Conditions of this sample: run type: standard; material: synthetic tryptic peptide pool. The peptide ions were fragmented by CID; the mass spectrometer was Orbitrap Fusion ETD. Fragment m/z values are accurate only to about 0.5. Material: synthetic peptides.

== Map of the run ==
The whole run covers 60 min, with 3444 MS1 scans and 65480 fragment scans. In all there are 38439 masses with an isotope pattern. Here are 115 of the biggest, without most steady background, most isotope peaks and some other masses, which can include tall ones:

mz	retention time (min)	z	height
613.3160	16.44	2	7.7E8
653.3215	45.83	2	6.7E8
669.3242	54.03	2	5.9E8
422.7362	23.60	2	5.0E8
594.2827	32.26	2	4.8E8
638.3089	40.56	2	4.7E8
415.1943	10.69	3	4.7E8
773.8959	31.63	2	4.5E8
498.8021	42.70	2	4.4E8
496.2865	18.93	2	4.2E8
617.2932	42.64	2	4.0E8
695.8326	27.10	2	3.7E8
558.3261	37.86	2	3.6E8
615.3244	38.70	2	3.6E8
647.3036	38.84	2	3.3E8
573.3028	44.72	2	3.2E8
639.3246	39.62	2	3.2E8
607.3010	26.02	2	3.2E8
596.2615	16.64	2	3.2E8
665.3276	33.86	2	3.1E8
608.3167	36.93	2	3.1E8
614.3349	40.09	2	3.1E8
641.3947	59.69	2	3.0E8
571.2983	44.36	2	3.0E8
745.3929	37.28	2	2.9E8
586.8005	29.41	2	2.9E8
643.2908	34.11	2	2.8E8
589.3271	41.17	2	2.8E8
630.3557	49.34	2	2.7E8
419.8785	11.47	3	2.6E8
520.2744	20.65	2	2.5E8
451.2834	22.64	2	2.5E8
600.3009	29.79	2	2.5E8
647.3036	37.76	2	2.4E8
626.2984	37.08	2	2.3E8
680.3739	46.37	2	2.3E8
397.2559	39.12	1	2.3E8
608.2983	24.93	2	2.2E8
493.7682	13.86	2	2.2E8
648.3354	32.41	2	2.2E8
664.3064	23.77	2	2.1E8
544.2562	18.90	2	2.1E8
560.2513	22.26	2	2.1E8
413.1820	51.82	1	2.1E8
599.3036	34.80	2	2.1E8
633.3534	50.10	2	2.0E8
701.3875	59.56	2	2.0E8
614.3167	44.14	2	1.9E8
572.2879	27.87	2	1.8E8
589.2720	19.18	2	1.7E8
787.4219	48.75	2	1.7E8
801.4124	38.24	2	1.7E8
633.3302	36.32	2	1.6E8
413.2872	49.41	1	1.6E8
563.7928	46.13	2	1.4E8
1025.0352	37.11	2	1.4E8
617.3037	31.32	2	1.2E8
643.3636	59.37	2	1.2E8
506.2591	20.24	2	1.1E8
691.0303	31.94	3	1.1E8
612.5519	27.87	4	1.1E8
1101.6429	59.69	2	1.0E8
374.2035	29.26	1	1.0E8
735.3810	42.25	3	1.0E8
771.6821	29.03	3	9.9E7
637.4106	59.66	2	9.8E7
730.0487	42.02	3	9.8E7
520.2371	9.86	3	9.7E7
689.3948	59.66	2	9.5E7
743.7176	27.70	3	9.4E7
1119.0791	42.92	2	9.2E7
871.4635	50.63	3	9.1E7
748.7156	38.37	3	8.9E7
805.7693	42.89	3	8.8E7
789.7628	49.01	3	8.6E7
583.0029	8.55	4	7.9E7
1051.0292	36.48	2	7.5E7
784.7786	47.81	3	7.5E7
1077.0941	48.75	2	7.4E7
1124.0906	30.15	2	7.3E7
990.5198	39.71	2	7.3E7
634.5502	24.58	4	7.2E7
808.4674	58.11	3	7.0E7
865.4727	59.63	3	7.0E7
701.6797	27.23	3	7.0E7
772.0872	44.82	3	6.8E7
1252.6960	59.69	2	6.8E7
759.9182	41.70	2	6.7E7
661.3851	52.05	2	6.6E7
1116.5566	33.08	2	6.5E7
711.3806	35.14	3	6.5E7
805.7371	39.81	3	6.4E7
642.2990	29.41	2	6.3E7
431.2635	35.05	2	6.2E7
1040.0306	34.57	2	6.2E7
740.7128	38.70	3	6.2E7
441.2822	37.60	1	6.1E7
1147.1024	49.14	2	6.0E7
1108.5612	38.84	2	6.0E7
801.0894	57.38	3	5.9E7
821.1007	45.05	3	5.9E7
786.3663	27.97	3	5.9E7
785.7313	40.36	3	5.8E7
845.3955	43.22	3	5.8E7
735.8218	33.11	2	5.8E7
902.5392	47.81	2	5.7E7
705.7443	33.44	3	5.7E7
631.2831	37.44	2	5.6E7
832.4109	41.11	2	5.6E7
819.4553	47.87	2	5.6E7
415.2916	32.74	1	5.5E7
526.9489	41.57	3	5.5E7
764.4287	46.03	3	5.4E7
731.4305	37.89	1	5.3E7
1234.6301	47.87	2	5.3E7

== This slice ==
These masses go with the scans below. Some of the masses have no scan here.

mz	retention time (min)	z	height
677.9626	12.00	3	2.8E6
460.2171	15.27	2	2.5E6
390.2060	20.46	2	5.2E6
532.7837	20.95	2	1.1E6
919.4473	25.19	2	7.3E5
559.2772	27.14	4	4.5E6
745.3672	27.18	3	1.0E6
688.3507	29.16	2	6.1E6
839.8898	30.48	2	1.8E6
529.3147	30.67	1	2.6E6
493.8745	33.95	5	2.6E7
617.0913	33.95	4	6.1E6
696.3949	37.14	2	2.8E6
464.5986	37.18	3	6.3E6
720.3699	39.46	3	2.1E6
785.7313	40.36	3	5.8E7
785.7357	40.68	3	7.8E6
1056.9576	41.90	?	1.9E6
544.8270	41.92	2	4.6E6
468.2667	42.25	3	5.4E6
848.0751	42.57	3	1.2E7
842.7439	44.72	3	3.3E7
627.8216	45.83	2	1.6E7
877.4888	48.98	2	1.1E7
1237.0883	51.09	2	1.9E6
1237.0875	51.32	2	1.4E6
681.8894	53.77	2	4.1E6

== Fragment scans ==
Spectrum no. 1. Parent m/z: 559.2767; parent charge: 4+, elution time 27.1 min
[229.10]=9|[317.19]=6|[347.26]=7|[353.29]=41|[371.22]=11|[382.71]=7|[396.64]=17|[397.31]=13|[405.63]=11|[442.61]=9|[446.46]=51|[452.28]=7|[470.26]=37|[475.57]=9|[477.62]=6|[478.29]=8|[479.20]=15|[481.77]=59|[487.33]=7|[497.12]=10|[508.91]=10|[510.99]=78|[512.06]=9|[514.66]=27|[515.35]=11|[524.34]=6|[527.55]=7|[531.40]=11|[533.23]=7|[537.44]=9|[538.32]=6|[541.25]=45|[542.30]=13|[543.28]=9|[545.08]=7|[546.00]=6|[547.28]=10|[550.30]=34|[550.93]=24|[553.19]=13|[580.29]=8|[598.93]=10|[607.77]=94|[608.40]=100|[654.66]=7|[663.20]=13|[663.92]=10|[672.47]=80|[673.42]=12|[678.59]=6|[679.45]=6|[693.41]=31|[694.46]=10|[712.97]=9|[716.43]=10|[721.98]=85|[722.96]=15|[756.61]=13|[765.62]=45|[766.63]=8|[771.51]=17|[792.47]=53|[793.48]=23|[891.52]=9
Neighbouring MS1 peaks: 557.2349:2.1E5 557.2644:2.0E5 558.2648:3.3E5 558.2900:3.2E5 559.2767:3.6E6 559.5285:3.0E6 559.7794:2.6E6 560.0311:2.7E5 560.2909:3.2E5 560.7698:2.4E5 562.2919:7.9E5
Ions assigned: y_2-H2O at 317.19, b_6^2 at 347.26, y_6^2 at 353.29, y_7^2 or b_7^2 at 396.64, y_11^3 at 405.63, b_8^2 at 446.46, y_4 at 479.20, y_13^3 or b_13^3 at 481.77, b_9^2 or b_14^3 at 510.99, b_10-H2O^2 or y_10-H2O^2 at 550.30, b_5 at 580.29, y_11^2 at 607.77, y_5 at 608.40, y_12^2 at 672.47, b_12^2 at 678.59, b_6 at 693.41, b_6+i at 694.46, y_13^2 or b_13^2 at 721.98, b_14-H2O^2 at 756.61, b_14^2 at 765.62, y_14^2 at 771.51, y_7 or b_7 at 792.47, b_8 at 891.52
Sequences that fit:
  VHETLLVVEPTHSSPEGSC(+57.02)R, firm, 99%

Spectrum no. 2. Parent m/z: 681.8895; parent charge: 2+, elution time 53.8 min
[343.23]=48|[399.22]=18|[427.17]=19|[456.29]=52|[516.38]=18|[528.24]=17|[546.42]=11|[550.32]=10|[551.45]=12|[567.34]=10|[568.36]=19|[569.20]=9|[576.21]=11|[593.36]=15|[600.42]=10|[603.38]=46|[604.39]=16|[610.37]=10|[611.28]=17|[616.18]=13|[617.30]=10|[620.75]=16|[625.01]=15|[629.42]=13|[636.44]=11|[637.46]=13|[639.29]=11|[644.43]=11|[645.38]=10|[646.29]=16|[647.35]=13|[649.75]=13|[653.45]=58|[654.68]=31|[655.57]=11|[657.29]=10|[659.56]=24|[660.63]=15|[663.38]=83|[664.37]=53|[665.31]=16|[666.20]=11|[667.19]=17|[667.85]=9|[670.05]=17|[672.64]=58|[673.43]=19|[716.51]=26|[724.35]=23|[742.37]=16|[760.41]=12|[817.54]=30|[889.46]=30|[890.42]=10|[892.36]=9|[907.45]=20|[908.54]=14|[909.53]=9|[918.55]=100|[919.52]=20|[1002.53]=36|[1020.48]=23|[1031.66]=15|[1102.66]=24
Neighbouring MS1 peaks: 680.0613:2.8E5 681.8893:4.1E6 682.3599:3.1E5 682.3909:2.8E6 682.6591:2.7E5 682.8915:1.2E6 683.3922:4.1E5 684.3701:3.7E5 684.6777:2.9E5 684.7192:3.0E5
Ions assigned: y_3 at 343.23, b_4-H2O at 427.17, y_4 at 456.29, y_9^2 at 516.38, b_5-H2O at 528.24, y_5 at 603.38, y_5+i at 604.39, prec-H2O^2 at 672.64, y_6 at 716.51, b_7-H2O at 742.37, b_7 at 760.41, y_7 at 817.54, b_8-H2O at 889.46, b_8-H2O+i at 890.42, b_8 at 907.45, b_8+i at 908.54, y_8 at 918.55, y_8+i at 919.52, b_9-H2O at 1002.53, b_9 at 1020.48, y_9 at 1031.66, y_10 at 1102.66
Sequences that fit:
  EMAITTLFLPVK, firm, 99%

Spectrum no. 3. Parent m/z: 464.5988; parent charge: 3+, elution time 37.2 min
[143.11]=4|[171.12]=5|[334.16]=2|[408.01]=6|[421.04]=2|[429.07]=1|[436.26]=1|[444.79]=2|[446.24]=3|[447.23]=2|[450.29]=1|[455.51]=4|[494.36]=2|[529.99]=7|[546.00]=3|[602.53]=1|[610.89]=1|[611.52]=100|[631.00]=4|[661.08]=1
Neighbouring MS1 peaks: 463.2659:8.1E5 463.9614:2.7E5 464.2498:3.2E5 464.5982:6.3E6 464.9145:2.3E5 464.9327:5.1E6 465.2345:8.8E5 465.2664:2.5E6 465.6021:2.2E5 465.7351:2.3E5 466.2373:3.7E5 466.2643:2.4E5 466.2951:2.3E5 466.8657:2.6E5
Ions assigned: a_2 at 143.11, b_2 at 171.12, y_11^3 at 408.01, y_10^2 at 529.99, y_11^2 at 611.52, b_12^2 at 631.00
Sequences that fit:
  AVYAVAHGLHQLL, firm, 99%

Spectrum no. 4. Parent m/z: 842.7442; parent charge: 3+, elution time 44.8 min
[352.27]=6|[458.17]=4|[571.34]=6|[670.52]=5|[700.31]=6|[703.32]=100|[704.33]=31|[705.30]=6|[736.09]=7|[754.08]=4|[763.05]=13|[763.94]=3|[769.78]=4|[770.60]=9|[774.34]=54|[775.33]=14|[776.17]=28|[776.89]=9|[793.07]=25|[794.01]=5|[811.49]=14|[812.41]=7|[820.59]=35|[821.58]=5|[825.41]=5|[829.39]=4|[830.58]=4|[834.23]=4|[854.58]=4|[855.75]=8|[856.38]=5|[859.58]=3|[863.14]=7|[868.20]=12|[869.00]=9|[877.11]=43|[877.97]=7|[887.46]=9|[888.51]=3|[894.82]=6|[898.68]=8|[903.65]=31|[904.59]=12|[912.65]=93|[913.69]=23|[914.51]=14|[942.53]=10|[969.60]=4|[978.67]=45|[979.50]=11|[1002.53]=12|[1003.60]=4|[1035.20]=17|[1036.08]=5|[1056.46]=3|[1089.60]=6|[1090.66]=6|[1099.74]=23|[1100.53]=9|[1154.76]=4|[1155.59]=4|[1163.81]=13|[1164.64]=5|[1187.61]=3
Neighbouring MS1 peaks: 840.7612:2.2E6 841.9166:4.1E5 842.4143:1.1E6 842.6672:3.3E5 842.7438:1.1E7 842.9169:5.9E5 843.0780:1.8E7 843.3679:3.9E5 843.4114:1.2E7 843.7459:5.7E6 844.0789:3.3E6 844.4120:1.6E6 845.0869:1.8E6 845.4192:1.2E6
Ions assigned: y_6^2 at 352.27, b_4 at 458.17, b_5 at 571.34, y_12^2 at 670.52, b_6 at 700.31, y_6 at 703.32, y_6+i at 704.33, y_13^2 at 736.09, b_13^2 at 763.05, y_7 at 774.34, y_7+i at 775.33, y_20^3 at 776.17, y_14^2 at 793.07, b_14-H2O^2 or b_7-H2O at 811.49, b_14^2 at 820.59, b_7 at 829.39, b_15-H2O^2 at 868.20, b_15^2 at 877.11, y_8 at 887.46, y_8+i at 888.51, b_16-H2O^2 at 903.65, b_16^2 at 912.65, b_8 at 942.53, y_17^2 at 978.67, y_9 at 1002.53, y_9+i at 1003.60, y_18^2 at 1035.20, b_9 at 1056.46, y_10 at 1089.60, y_19^2 at 1099.74, y_20^2 at 1163.81, b_10 at 1187.61
Sequences that fit:
  SLQELEELNMHLSDIAPNDTTR, firm, 99%

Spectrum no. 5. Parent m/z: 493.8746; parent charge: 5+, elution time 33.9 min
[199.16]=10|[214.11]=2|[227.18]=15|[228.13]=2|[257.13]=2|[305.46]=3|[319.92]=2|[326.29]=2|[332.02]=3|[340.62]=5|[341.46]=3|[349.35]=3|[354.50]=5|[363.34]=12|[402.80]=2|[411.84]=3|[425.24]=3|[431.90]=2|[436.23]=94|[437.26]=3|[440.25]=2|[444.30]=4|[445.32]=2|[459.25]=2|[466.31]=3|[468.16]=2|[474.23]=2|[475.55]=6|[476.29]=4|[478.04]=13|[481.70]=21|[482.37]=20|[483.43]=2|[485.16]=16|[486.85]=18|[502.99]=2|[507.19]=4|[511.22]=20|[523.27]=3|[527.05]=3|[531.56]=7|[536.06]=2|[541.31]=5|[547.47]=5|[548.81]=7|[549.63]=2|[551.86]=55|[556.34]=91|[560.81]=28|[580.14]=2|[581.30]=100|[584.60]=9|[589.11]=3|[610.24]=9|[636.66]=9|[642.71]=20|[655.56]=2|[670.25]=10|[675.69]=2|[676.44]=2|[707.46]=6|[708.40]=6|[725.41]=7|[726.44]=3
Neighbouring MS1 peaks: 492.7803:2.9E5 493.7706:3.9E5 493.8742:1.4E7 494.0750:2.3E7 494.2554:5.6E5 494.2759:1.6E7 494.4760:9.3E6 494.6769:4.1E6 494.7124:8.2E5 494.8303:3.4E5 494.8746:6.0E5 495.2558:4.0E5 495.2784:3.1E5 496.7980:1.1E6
Ions assigned: a_2 at 199.16, b_2 at 227.18, b_3 at 326.29, b_7^2 at 363.34, y_3 at 425.24, y_12^3 at 478.04, y_13^3 at 511.22, b_5 at 541.31, y_16^3 at 610.24, y_17^3 at 642.71, b_7 at 725.41, b_7+i at 726.44
Sequences that fit:
  ILVNTPSPLVTGLHHYNPSIHR, firm, 99%

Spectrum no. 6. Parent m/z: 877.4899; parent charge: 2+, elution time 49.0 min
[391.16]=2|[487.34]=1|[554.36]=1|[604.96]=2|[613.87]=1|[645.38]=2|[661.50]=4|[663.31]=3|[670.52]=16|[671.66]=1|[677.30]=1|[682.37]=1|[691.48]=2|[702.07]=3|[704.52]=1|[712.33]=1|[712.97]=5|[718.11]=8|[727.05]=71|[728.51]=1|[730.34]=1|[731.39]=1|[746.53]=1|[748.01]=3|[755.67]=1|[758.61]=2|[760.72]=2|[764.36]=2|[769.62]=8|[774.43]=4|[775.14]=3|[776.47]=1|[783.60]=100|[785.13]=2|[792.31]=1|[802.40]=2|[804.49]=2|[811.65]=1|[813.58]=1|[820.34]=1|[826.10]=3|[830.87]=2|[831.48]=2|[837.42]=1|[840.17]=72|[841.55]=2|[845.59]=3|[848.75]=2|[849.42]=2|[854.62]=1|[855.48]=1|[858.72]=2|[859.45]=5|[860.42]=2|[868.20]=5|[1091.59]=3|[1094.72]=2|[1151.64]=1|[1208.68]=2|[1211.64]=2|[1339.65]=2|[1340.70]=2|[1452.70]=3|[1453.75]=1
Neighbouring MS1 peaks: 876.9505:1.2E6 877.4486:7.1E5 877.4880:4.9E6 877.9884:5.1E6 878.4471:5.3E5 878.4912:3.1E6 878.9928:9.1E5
Ions assigned: b_6 at 663.31, b_13^2 at 670.52, b_14-H2O^2 at 718.11, b_14^2 at 727.05, b_15^2 at 783.60, b_8 at 831.48, b_16^2 at 840.17, y_11 at 1091.59, b_12 at 1211.64, b_13 at 1339.65, b_13+i at 1340.70, b_14 at 1452.70, b_14+i at 1453.75
Sequences that fit:
  IIMAAYPAGHSVQLILG, firm, 99%

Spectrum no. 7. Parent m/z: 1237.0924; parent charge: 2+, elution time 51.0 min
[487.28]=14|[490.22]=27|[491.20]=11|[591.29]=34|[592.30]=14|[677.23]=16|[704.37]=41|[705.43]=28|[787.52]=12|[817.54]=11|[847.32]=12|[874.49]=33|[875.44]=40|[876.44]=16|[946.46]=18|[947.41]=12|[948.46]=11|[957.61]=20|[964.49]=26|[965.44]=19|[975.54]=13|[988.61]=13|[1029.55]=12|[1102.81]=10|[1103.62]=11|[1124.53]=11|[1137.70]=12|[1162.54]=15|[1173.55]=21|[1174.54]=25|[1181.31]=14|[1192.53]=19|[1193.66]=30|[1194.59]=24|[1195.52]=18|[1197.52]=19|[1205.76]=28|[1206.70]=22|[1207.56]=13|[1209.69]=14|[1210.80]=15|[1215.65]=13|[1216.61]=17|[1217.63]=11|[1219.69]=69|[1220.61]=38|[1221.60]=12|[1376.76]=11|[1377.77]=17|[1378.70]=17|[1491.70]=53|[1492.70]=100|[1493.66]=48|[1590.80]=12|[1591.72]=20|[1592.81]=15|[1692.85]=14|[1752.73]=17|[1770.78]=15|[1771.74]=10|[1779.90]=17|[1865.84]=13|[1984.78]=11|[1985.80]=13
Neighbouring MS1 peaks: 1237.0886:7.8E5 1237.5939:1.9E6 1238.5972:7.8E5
Ions assigned: y_4 at 490.22, y_4+i at 491.20, y_5 at 591.29, y_5+i at 592.30, b_6-H2O at 677.23, y_6 at 704.37, y_7 at 817.54, y_8 at 874.49, b_9-H2O at 964.49, b_9-H2O+i at 965.44, y_21^2 at 1193.66, y_11 at 1216.61, y_11+i at 1217.63, y_12 at 1376.76, y_13 at 1491.70, y_14 at 1590.80, b_16-NH3 at 1752.73, b_17-NH3 at 1865.84
Sequences that fit:
  SIYMEASTVDC(+57.02)NDLGLLTFPAR, firm, 99%

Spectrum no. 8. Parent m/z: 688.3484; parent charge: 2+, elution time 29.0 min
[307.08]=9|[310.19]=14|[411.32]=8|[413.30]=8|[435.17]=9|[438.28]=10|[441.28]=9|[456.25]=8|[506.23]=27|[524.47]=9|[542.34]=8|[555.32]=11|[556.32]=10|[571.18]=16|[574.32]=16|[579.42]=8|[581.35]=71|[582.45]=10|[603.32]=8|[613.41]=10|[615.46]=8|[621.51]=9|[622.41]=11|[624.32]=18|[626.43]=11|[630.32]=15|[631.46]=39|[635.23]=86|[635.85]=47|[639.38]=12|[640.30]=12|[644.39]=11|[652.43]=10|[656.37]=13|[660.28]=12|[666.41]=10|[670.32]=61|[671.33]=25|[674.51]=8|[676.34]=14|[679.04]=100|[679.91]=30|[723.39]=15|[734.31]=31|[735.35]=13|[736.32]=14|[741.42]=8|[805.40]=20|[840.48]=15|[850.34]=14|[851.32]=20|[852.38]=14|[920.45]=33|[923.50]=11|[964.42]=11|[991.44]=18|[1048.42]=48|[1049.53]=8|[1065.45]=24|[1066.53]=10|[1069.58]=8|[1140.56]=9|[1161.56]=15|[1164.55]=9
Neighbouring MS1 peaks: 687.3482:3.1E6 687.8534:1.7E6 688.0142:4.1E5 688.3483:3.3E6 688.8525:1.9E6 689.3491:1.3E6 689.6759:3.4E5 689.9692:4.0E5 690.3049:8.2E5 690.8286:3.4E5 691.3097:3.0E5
Ions assigned: y_2 at 307.08, b_3-H2O at 310.19, y_3 at 435.17, b_5-H2O at 438.28, b_5 at 456.25, y_4 at 506.23, y_11^2 at 581.35, b_7-H2O at 624.32, y_5 at 635.23, prec-H2O^2 at 679.04, b_8-H2O at 723.39, y_6 at 734.31, y_6+i at 735.35, b_8 at 741.42, y_7 at 805.40, y_8 at 920.45, b_10-H2O at 923.50, y_9 at 991.44, y_10 at 1048.42, y_10+i at 1049.53, b_11 at 1069.58, y_11 at 1161.56
Sequences that fit:
  LTIGADAVEAQC(+57.02)K, firm, 99%

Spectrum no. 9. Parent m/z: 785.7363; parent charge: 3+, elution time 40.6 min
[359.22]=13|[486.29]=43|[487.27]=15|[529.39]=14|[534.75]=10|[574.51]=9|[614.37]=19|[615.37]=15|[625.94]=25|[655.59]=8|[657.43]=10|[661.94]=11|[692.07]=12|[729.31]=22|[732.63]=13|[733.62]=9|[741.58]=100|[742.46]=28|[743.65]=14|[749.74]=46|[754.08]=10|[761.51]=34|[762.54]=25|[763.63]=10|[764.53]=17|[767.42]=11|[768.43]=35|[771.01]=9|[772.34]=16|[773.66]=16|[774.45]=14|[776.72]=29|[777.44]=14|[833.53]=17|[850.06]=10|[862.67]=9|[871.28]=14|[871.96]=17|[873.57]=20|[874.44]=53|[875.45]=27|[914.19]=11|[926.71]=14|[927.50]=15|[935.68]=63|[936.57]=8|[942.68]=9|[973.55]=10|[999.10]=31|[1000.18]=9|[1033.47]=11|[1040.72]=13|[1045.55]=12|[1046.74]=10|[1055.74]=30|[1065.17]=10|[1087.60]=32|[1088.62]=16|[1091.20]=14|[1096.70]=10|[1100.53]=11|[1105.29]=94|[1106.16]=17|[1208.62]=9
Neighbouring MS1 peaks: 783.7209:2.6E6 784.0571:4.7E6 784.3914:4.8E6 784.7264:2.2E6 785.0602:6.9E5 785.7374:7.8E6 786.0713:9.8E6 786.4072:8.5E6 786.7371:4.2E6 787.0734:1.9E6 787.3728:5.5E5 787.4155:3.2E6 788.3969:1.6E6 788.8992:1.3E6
Ions assigned: y_3 at 359.22, y_5 at 529.39, y_10^2 at 574.51, y_6 at 657.43, b_12^2 at 661.94, y_7 at 772.34, b_8 at 833.53, b_15^2 at 850.06, y_8 at 873.57, b_16^2 at 914.19, b_17^2 at 942.68, b_18^2 at 999.10, y_9 at 1033.47, b_10 at 1045.55, b_19^2 at 1055.74, y_19^2 at 1065.17, b_20^2 at 1091.20, b_11 at 1208.62
Sequences that fit:
  LLLLHGADPDYNC(+57.02)TDQGLLAR, good, 90%

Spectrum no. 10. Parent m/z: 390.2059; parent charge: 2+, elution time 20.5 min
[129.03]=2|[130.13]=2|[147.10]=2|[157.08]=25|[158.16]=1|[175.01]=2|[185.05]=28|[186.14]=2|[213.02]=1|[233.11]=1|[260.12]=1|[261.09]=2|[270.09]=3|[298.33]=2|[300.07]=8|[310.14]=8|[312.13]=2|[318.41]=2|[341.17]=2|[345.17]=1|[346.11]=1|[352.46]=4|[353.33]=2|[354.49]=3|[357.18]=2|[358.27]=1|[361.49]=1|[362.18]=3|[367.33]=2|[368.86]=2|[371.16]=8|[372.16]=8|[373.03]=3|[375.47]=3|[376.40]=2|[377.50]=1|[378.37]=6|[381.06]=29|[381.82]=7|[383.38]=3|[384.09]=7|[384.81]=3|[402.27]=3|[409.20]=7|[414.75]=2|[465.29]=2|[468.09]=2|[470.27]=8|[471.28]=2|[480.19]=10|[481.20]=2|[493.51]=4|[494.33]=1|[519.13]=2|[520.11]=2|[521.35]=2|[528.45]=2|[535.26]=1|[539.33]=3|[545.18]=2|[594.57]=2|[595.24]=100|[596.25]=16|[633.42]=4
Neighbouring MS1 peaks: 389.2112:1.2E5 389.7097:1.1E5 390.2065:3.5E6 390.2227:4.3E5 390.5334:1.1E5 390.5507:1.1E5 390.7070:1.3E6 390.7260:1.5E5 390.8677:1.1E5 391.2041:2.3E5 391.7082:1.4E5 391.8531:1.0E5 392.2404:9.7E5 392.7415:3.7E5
Ions assigned: a_2 at 157.08, b_2 at 185.05, b_3 at 300.07, y_3 at 310.14, b_4 at 371.16, prec-H2O^2 at 381.06, y_4 at 409.20, b_5 at 470.27, b_5+i at 471.28, y_5 at 480.19, y_5+i at 481.20, a_6 at 539.33, y_6 at 595.24, y_6+i at 596.25
Sequences that fit:
  AIDAVPHG, firm, 99%

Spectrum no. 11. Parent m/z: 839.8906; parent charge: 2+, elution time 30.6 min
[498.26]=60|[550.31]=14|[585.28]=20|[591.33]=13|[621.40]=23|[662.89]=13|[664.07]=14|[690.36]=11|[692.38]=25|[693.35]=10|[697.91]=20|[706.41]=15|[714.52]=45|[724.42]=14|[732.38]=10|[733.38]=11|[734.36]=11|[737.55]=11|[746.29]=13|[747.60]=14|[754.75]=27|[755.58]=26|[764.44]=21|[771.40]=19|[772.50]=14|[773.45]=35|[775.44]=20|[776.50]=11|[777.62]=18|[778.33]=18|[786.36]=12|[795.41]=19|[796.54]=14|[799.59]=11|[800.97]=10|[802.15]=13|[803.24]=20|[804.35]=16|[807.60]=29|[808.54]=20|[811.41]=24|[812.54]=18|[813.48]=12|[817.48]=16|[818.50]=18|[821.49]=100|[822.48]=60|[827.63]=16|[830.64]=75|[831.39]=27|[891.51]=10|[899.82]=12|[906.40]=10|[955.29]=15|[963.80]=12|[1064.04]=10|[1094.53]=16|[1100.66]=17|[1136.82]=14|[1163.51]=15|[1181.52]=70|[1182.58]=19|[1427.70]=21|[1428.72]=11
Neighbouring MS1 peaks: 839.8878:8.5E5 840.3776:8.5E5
Ions assigned: y_5 at 498.26, y_6 at 585.28, y_8 at 773.45, prec-H2O^2 at 830.64, b_8 at 906.40, b_10 at 1094.53, b_11-H2O at 1163.51, b_11 at 1181.52, b_11+i at 1182.58
Sequences that fit:
  ASFATYQHSTSPGPLD, tentative, 60%

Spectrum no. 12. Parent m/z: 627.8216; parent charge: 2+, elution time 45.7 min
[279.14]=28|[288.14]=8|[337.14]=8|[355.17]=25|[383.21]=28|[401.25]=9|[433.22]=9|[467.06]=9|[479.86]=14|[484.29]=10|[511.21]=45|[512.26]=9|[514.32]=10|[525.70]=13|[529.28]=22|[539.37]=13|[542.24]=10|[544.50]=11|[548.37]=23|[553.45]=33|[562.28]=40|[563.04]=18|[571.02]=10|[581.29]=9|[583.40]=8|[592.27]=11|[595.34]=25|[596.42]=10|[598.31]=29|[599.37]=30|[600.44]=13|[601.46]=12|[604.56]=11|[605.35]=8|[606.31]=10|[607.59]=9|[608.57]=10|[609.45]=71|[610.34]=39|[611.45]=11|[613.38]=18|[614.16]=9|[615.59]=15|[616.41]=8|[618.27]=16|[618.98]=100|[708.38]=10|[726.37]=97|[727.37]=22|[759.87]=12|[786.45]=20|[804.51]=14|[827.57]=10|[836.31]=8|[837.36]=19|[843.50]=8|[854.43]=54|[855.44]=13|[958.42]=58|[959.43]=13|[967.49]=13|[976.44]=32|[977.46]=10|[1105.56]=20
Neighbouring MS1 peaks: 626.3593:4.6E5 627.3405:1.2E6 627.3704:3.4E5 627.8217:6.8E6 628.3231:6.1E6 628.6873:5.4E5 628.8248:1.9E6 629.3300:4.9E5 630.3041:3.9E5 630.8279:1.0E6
Ions assigned: y_2 at 279.14, b_3 at 288.14, b_4-H2O at 383.21, b_4 at 401.25, y_4-H2O at 433.22, y_8^2 at 484.29, b_5-H2O at 511.21, b_5 at 529.28, b_10^2 at 562.28, y_5 at 598.31, prec-H2O^2 at 618.98, y_6-H2O at 708.38, y_6 at 726.37, y_6+i at 727.37, b_7-H2O at 786.45, b_7 at 804.51, y_7-NH3 at 837.36, b_8-H2O at 843.50, y_7 at 854.43, y_7+i at 855.44, b_9-H2O at 958.42, y_8 at 967.49, b_9 at 976.44, b_9+i at 977.46, b_10-H2O at 1105.56
Sequences that fit:
  EGTLQKFGDFL, firm, 99%

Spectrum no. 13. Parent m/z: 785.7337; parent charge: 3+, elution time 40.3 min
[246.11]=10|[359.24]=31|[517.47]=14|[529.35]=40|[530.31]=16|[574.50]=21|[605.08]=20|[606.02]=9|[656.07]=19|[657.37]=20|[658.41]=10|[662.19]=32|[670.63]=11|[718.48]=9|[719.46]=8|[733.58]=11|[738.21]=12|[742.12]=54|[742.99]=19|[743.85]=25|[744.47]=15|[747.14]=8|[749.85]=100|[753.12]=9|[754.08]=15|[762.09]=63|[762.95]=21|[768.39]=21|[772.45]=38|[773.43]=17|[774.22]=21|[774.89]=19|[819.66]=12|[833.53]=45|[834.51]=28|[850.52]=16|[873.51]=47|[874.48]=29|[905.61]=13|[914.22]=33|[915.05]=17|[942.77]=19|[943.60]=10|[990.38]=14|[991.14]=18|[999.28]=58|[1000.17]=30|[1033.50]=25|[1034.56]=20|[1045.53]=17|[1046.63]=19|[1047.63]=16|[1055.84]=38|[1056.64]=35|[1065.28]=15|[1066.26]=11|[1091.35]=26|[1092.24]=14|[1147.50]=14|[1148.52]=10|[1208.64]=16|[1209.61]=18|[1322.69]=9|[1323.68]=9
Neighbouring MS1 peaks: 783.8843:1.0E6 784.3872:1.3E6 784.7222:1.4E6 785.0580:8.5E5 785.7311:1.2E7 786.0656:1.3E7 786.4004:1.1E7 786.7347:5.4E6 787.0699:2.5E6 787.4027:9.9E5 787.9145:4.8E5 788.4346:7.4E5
The same precursor as scan 9 and at about the same time. The peaks in common include scan 9's y_3, y_5, y_6, y_7, y_8, y_9, y_10^2 and y_19^2.
Ions assigned: y_2 at 246.11, y_3 at 359.24, y_9^2 at 517.47, y_5 at 529.35, y_5+i at 530.31, y_10^2 at 574.50, b_11^2 at 605.08, y_11^2 at 656.07, y_6 at 657.37, y_6+i at 658.41, b_12^2 at 662.19, b_7 at 718.48, b_13^2 at 742.12, y_13^2 at 762.09, y_7 at 772.45, y_7+i at 773.43, y_14^2 at 819.66, b_8 at 833.53, b_8+i at 834.51, y_8 at 873.51, y_8+i at 874.48, b_16^2 at 914.22, b_18^2 at 999.28, y_9 at 1033.50, y_9+i at 1034.56, b_10 at 1045.53, b_19-H2O^2 at 1046.63, b_19^2 at 1055.84, y_19^2 at 1065.28, b_20^2 at 1091.35, y_10 at 1147.50, y_10+i at 1148.52, b_11 at 1208.64, b_12 at 1322.69
Sequences that fit:
  LLLLHGADPDYNC(+57.02)TDQGLLAR, firm, 99%

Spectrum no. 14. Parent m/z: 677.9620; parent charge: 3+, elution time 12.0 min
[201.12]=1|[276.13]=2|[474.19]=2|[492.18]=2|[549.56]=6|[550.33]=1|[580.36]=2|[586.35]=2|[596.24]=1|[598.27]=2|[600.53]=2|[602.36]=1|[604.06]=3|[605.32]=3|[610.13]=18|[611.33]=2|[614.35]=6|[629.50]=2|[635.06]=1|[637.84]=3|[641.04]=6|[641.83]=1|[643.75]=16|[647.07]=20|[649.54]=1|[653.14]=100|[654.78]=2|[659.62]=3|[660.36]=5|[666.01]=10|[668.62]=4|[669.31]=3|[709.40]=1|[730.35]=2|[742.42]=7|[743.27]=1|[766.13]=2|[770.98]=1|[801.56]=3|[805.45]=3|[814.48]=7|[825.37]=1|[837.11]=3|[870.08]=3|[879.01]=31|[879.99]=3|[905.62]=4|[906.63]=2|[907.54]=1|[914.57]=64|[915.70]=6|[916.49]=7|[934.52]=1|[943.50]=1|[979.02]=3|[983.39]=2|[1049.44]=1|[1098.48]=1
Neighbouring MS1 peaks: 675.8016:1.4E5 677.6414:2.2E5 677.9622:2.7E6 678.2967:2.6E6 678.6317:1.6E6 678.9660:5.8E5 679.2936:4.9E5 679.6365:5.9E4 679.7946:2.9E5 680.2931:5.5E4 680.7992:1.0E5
Ions assigned: b_17^3 at 610.13, b_11^2 at 614.35, b_18-H2O^3 at 647.07, b_18^3 at 653.14, b_13^2 at 742.42, b_15^2 at 814.48, b_16^2 at 879.01, b_17^2 at 914.57, b_18^2 at 979.02
Sequences that fit:
  LSTQHEESADEQKGSEAEG, firm, 99%

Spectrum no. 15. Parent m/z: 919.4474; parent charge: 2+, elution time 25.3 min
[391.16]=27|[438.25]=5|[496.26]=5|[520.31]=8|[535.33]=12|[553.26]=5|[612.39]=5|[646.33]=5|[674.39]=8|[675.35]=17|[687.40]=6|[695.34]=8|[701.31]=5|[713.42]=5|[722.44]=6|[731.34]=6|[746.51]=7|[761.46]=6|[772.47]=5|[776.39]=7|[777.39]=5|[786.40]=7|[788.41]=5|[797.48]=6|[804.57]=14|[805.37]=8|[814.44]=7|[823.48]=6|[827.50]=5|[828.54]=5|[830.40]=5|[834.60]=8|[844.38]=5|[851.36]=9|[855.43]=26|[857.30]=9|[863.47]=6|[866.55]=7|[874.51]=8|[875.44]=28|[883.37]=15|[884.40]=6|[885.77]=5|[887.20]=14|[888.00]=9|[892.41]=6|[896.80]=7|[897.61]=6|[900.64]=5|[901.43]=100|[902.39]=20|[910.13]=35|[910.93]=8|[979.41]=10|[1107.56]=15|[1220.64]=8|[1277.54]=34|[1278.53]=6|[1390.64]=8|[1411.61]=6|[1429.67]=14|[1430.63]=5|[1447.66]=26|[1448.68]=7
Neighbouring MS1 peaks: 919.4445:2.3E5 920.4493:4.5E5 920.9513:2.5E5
Ions assigned: y_3 at 391.16, y_6 at 674.39, b_10-H2O at 687.40, y_7-H2O at 713.42, y_8 at 788.41, y_9 at 875.44, prec-H2O^2 at 910.13, b_16 at 1107.56, y_14 at 1220.64, b_18 or y_15 at 1277.54, b_19 at 1390.64, b_20-H2O at 1429.67, b_20-H2O+i at 1430.63, b_20 at 1447.66, b_20+i at 1448.68
Sequences that fit:
  SSGAGGGSGSGGSGSGGLIGLMK, fair, 70%

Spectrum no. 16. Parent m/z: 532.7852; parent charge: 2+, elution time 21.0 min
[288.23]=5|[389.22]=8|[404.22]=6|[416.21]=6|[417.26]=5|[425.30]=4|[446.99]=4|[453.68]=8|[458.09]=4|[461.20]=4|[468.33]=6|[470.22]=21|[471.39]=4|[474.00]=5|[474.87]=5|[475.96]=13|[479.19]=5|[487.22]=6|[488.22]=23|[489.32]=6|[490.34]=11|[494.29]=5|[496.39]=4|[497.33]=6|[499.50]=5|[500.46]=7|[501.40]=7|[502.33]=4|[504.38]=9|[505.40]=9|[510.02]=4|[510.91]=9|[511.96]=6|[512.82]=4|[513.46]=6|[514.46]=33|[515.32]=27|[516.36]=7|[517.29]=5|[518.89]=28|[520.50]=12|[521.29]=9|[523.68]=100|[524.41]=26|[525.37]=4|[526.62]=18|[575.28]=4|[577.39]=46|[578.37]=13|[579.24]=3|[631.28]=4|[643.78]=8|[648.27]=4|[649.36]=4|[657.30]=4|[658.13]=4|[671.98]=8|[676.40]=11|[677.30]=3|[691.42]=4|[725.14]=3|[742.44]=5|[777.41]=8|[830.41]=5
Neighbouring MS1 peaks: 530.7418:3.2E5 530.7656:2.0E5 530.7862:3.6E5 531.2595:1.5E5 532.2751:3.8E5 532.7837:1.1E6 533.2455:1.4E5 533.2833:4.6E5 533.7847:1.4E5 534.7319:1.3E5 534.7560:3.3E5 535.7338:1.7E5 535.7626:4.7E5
Ions assigned: b_4 or y_3 at 389.22, b_5-H2O at 470.22, b_5-H2O+i at 471.39, b_5 at 488.22, b_5+i at 489.32, y_4 at 490.34, y_9^2 at 504.38, prec-H2O^2 at 523.68, b_6 at 575.28, y_5 at 577.39, y_5+i at 578.37, y_6 or b_7 at 676.40, b_8 or y_7 at 777.41
Sequences that fit:
  GTETVSTTLR, firm, 99%

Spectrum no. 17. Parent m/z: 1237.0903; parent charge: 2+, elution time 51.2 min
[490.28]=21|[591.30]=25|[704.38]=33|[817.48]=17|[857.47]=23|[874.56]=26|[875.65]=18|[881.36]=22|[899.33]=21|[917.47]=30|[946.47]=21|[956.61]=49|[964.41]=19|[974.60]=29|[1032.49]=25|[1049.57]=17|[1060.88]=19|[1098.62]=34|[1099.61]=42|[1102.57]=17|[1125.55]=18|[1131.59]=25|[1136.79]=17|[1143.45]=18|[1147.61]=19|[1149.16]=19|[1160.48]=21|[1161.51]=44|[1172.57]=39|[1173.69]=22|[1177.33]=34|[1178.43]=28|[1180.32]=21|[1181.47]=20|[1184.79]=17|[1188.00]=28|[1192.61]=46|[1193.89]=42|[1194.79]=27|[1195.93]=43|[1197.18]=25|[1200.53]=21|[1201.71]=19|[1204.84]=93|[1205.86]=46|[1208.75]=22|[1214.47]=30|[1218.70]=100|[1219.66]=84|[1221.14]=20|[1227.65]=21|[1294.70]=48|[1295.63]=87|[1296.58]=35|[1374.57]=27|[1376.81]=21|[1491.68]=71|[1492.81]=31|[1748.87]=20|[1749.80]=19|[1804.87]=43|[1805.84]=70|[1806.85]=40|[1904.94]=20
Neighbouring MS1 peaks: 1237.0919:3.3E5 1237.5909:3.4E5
The same precursor as scan 7 and at about the same time. Recurring here: that scan's y_4, y_5, y_6, y_7, y_8, y_12, y_13 and y_21^2.
Ions assigned: y_4 at 490.28, y_5 at 591.30, y_6 at 704.38, y_7 at 817.48, y_8-NH3 at 857.47, y_8 at 874.56, y_8+i at 875.65, b_9-H2O at 964.41, y_10 at 1102.57, y_21-H2O^2 at 1184.79, y_21^2 at 1193.89, y_12 at 1376.81, y_13 at 1491.68, y_13+i at 1492.81
Sequences that fit:
  SIYMEASTVDC(+57.02)NDLGLLTFPAR, good, 90%

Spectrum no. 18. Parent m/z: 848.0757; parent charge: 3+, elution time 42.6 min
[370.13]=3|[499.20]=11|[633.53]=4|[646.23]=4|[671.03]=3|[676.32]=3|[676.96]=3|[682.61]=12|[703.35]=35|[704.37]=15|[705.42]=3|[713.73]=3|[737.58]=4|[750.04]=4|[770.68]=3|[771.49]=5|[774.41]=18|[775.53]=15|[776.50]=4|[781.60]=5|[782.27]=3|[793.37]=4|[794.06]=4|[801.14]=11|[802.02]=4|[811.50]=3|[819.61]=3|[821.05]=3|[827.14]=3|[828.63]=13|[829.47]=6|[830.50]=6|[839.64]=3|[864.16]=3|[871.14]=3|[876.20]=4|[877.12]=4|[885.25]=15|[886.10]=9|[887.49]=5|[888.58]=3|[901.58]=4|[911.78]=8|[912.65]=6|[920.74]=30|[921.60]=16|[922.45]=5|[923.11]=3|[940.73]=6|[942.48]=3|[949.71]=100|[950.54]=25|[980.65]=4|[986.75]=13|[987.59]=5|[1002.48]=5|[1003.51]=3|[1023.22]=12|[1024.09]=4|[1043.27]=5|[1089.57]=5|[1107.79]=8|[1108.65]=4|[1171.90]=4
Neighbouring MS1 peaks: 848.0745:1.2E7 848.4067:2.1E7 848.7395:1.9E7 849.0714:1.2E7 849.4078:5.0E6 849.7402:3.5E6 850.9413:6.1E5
Compared with scan 4, the neutral mass is about 15.99 Da heavier. Recurring here: that scan's b_8, y_6, y_7, y_8, y_9 and y_10. Moved by the same mass, divided by the ion's charge: that scan's b_14^2 to 828.63, b_15^2 to 885.25, b_16^2 to 920.74, y_14^2 to 801.14, y_17^2 to 986.75.
Ions assigned: y_6 at 703.35, y_6+i at 704.37, y_7 at 774.41, y_14^2 at 801.14, b_7-H2O at 811.50, b_14^2 at 828.63, b_15^2 at 885.25, y_8 at 887.49, y_8+i at 888.58, b_16^2 at 920.74, b_8 at 942.48, y_17^2 at 986.75, y_9 at 1002.48, y_9+i at 1003.51, y_18^2 at 1043.27, y_10 at 1089.57, y_19^2 at 1107.79
Sequences that fit:
  SLQELEELNM(+15.99)HLSDIAPNDTTR, firm, 99%

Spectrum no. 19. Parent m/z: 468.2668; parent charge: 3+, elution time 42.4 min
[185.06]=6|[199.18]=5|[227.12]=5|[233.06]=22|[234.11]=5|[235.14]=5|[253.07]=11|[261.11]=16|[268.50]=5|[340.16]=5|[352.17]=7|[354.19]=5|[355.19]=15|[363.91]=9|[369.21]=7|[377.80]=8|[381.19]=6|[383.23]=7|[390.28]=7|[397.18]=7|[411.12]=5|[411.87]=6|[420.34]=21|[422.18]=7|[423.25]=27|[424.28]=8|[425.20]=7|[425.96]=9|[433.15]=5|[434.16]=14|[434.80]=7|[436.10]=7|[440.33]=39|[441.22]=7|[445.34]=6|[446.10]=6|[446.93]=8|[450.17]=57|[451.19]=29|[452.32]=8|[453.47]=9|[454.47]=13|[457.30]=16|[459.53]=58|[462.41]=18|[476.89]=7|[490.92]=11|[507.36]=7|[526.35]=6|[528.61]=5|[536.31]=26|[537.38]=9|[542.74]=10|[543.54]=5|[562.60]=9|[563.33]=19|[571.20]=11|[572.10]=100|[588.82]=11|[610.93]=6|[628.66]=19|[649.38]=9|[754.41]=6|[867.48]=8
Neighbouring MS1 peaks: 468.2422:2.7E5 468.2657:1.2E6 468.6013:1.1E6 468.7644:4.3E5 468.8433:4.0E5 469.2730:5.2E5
Ions assigned: a_2 at 233.06, y_2 at 253.07, b_2 at 261.11, y_3 at 352.17, b_6^2 at 377.80, b_3 at 390.28, y_4 at 423.25, y_4+i at 424.28, b_7^2 at 434.16, y_8^2 at 450.17, prec-H2O^3 at 462.41, b_8^2 at 490.92, y_9^2 at 507.36, b_9^2 at 526.35, y_5 at 536.31, y_5+i at 537.38, y_10^2 at 572.10, y_11^2 at 628.66, y_6 at 649.38, b_6 at 754.41, b_7 at 867.48
Sequences that fit:
  FLENHLLLAVPH, firm, 99%

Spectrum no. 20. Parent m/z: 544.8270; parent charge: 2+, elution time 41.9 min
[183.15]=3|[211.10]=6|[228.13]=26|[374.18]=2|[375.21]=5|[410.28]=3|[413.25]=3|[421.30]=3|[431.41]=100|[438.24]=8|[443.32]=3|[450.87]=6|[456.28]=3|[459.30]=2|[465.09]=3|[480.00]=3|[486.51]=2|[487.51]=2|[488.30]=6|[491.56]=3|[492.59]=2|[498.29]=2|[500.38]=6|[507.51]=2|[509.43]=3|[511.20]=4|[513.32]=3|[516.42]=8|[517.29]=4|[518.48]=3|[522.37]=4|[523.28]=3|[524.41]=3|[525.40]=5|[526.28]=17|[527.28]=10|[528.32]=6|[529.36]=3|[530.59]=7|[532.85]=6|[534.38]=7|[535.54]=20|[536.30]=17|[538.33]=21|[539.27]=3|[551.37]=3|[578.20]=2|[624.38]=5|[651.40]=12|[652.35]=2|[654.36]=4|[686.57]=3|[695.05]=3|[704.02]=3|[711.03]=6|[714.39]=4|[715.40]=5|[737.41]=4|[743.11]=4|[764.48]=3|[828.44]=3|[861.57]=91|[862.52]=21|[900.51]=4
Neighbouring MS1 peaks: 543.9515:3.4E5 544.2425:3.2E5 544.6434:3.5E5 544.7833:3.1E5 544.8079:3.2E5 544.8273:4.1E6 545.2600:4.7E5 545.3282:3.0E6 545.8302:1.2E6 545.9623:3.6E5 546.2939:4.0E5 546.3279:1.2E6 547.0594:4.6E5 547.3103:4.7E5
Ions assigned: b_2-NH3 at 211.10, b_2 at 228.13, y_3 at 375.21, b_4-NH3 at 421.30, y_7^2 at 431.41, b_4 at 438.24, b_5-NH3 at 534.38, prec-H2O^2 at 535.54, y_4 at 538.33, y_4+i at 539.27, b_5 at 551.37, y_5 at 651.40, y_5+i at 652.35, b_6 at 714.39, y_6 at 764.48, y_7 at 861.57, y_7+i at 862.52
Sequences that fit:
  LNPLIYSLR, tentative, 50%
  LNPIIYSLR, speculative, 20%
  LNPILYSLR, speculative, 10%
  LNPLLYSLR, speculative, 10%

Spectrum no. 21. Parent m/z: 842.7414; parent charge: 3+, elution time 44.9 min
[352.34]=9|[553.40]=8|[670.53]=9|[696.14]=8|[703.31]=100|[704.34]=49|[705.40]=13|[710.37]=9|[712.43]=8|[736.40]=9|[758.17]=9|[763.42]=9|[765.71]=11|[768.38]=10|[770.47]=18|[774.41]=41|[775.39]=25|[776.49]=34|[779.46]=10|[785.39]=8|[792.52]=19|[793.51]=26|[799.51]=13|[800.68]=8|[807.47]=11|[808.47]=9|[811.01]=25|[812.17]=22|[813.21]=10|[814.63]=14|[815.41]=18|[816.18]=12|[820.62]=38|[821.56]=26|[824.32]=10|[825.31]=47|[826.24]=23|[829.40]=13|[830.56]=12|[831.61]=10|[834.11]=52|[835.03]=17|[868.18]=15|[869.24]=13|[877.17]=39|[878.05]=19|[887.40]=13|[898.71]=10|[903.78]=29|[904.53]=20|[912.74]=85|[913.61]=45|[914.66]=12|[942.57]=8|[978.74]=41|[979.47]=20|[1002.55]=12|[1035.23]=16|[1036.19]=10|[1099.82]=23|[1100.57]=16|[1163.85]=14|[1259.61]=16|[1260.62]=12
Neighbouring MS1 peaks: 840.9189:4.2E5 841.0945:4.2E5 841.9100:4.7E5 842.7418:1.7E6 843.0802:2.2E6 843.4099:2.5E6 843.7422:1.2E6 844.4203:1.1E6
Same precursor as scan 4 and at about the same time. Recurring here: that scan's y_8, y_9, y_12^2, y_17^2, y_18^2, y_19^2, y_20^2 and y_20^3.
Ions assigned: y_6^2 at 352.34, b_5-H2O at 553.40, y_12^2 at 670.53, y_6 at 703.31, y_6+i at 704.34, y_7 at 774.41, y_7+i at 775.39, y_20^3 at 776.49, b_14^2 at 820.62, b_7 at 829.40, b_15^2 at 877.17, y_8 at 887.40, b_16^2 at 912.74, b_8 at 942.57, y_17^2 at 978.74, y_9 at 1002.55, y_18^2 at 1035.23, y_19^2 at 1099.82, y_20^2 at 1163.85
Sequences that fit:
  SLQELEELNMHLSDIAPNDTTR, firm, 99%

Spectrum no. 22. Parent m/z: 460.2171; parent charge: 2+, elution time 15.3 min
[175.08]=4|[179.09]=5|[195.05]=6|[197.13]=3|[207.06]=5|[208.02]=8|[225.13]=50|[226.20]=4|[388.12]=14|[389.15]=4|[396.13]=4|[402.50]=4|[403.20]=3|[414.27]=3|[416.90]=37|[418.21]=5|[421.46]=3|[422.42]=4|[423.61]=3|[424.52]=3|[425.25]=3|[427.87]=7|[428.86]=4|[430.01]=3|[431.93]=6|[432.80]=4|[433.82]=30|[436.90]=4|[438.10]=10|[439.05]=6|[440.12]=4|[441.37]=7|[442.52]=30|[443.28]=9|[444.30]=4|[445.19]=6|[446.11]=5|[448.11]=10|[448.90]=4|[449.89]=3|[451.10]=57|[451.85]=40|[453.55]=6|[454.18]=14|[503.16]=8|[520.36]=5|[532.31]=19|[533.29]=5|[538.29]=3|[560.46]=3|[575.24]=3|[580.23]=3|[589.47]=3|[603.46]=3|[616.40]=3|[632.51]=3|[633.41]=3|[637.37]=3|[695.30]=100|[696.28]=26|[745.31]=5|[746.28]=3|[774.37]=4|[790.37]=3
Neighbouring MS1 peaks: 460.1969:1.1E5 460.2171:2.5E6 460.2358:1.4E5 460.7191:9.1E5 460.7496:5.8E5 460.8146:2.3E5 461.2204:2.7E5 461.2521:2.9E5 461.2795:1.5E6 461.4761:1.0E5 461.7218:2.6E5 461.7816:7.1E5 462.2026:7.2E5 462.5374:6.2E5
Ions assigned: y_1 at 175.08, a_2 at 197.13, b_2-H2O at 207.06, b_2-NH3 at 208.02, b_2 at 225.13, b_3 at 388.12, b_3+i at 389.15, y_6^2 at 416.90, prec-H2O^2 at 451.10, b_4 at 503.16, y_4 at 532.31, y_4+i at 533.29, b_5 at 616.40, y_5 at 695.30, y_5+i at 696.28, b_6 at 745.31, b_6+i at 746.28
Sequences that fit:
  SHYDLER, firm, 99%

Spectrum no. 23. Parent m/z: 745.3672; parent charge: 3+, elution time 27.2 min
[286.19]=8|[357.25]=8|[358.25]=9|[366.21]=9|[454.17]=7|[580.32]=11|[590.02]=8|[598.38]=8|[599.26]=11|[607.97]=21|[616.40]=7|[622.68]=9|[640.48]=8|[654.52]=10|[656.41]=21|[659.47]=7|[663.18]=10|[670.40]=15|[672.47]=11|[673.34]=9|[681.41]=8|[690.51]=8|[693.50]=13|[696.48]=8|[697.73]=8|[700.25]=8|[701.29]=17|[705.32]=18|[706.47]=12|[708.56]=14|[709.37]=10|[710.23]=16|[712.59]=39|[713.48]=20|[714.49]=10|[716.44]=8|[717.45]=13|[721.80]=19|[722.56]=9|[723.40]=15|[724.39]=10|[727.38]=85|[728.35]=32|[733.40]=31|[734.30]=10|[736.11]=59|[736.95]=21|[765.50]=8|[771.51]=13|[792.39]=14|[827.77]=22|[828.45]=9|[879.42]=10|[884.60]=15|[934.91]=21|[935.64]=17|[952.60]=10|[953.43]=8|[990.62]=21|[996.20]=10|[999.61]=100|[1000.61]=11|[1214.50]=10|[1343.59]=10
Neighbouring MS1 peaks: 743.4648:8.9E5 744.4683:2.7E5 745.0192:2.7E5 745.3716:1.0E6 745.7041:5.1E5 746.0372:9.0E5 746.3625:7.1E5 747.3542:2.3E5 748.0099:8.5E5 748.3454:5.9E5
The same neutral mass as scan 1, in a different charge state and at about the same time. The peaks in common include that scan's b_5, b_6, b_14^2, y_11^2, y_12^2 and y_14^2.
Ions assigned: b_3 at 366.21, b_5 at 580.32, y_11^2 at 607.97, y_12^2 at 672.47, b_6 at 693.50, y_6 at 705.32, y_19^3 at 712.59, y_13^2 or b_13^2 at 721.80, b_14^2 at 765.50, y_14^2 at 771.51, y_7 or b_7 at 792.39, y_15^2 at 827.77, y_8 at 879.42, y_16^2 at 884.60, y_17^2 at 934.91, y_18^2 at 999.61, y_11 at 1214.50, y_12 at 1343.59
Sequences that fit:
  VHETLLVVEPTHSSPEGSC(+57.02)R, firm, 99%

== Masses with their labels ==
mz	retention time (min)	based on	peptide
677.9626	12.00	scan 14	LSTQHEESADEQKGSEAEG
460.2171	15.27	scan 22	SHYDLER
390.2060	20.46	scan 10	AIDAVPHG
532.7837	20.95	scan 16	GTETVSTTLR
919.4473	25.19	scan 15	SSGAGGGSGSGGSGSGGLIGLMK (uncertain)
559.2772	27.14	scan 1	VHETLLVVEPTHSSPEGSC(+57.02)R
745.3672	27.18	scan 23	VHETLLVVEPTHSSPEGSC(+57.02)R
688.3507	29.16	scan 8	LTIGADAVEAQC(+57.02)K
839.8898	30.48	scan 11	ASFATYQHSTSPGPLD (uncertain)
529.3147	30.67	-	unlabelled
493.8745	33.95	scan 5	ILVNTPSPLVTGLHHYNPSIHR
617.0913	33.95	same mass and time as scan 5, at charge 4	ILVNTPSPLVTGLHHYNPSIHR
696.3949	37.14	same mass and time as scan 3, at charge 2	AVYAVAHGLHQLL
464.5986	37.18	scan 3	AVYAVAHGLHQLL
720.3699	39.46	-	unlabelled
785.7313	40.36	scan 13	LLLLHGADPDYNC(+57.02)TDQGLLAR
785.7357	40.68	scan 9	LLLLHGADPDYNC(+57.02)TDQGLLAR
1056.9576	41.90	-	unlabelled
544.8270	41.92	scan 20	LNPLIYSLR (I or L uncertain)
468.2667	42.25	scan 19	FLENHLLLAVPH
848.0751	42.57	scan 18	SLQELEELNM(+15.99)HLSDIAPNDTTR
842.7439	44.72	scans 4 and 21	SLQELEELNMHLSDIAPNDTTR
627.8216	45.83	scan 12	EGTLQKFGDFL
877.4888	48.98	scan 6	IIMAAYPAGHSVQLILG
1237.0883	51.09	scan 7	SIYMEASTVDC(+57.02)NDLGLLTFPAR
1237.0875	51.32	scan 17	SIYMEASTVDC(+57.02)NDLGLLTFPAR
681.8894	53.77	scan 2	EMAITTLFLPVK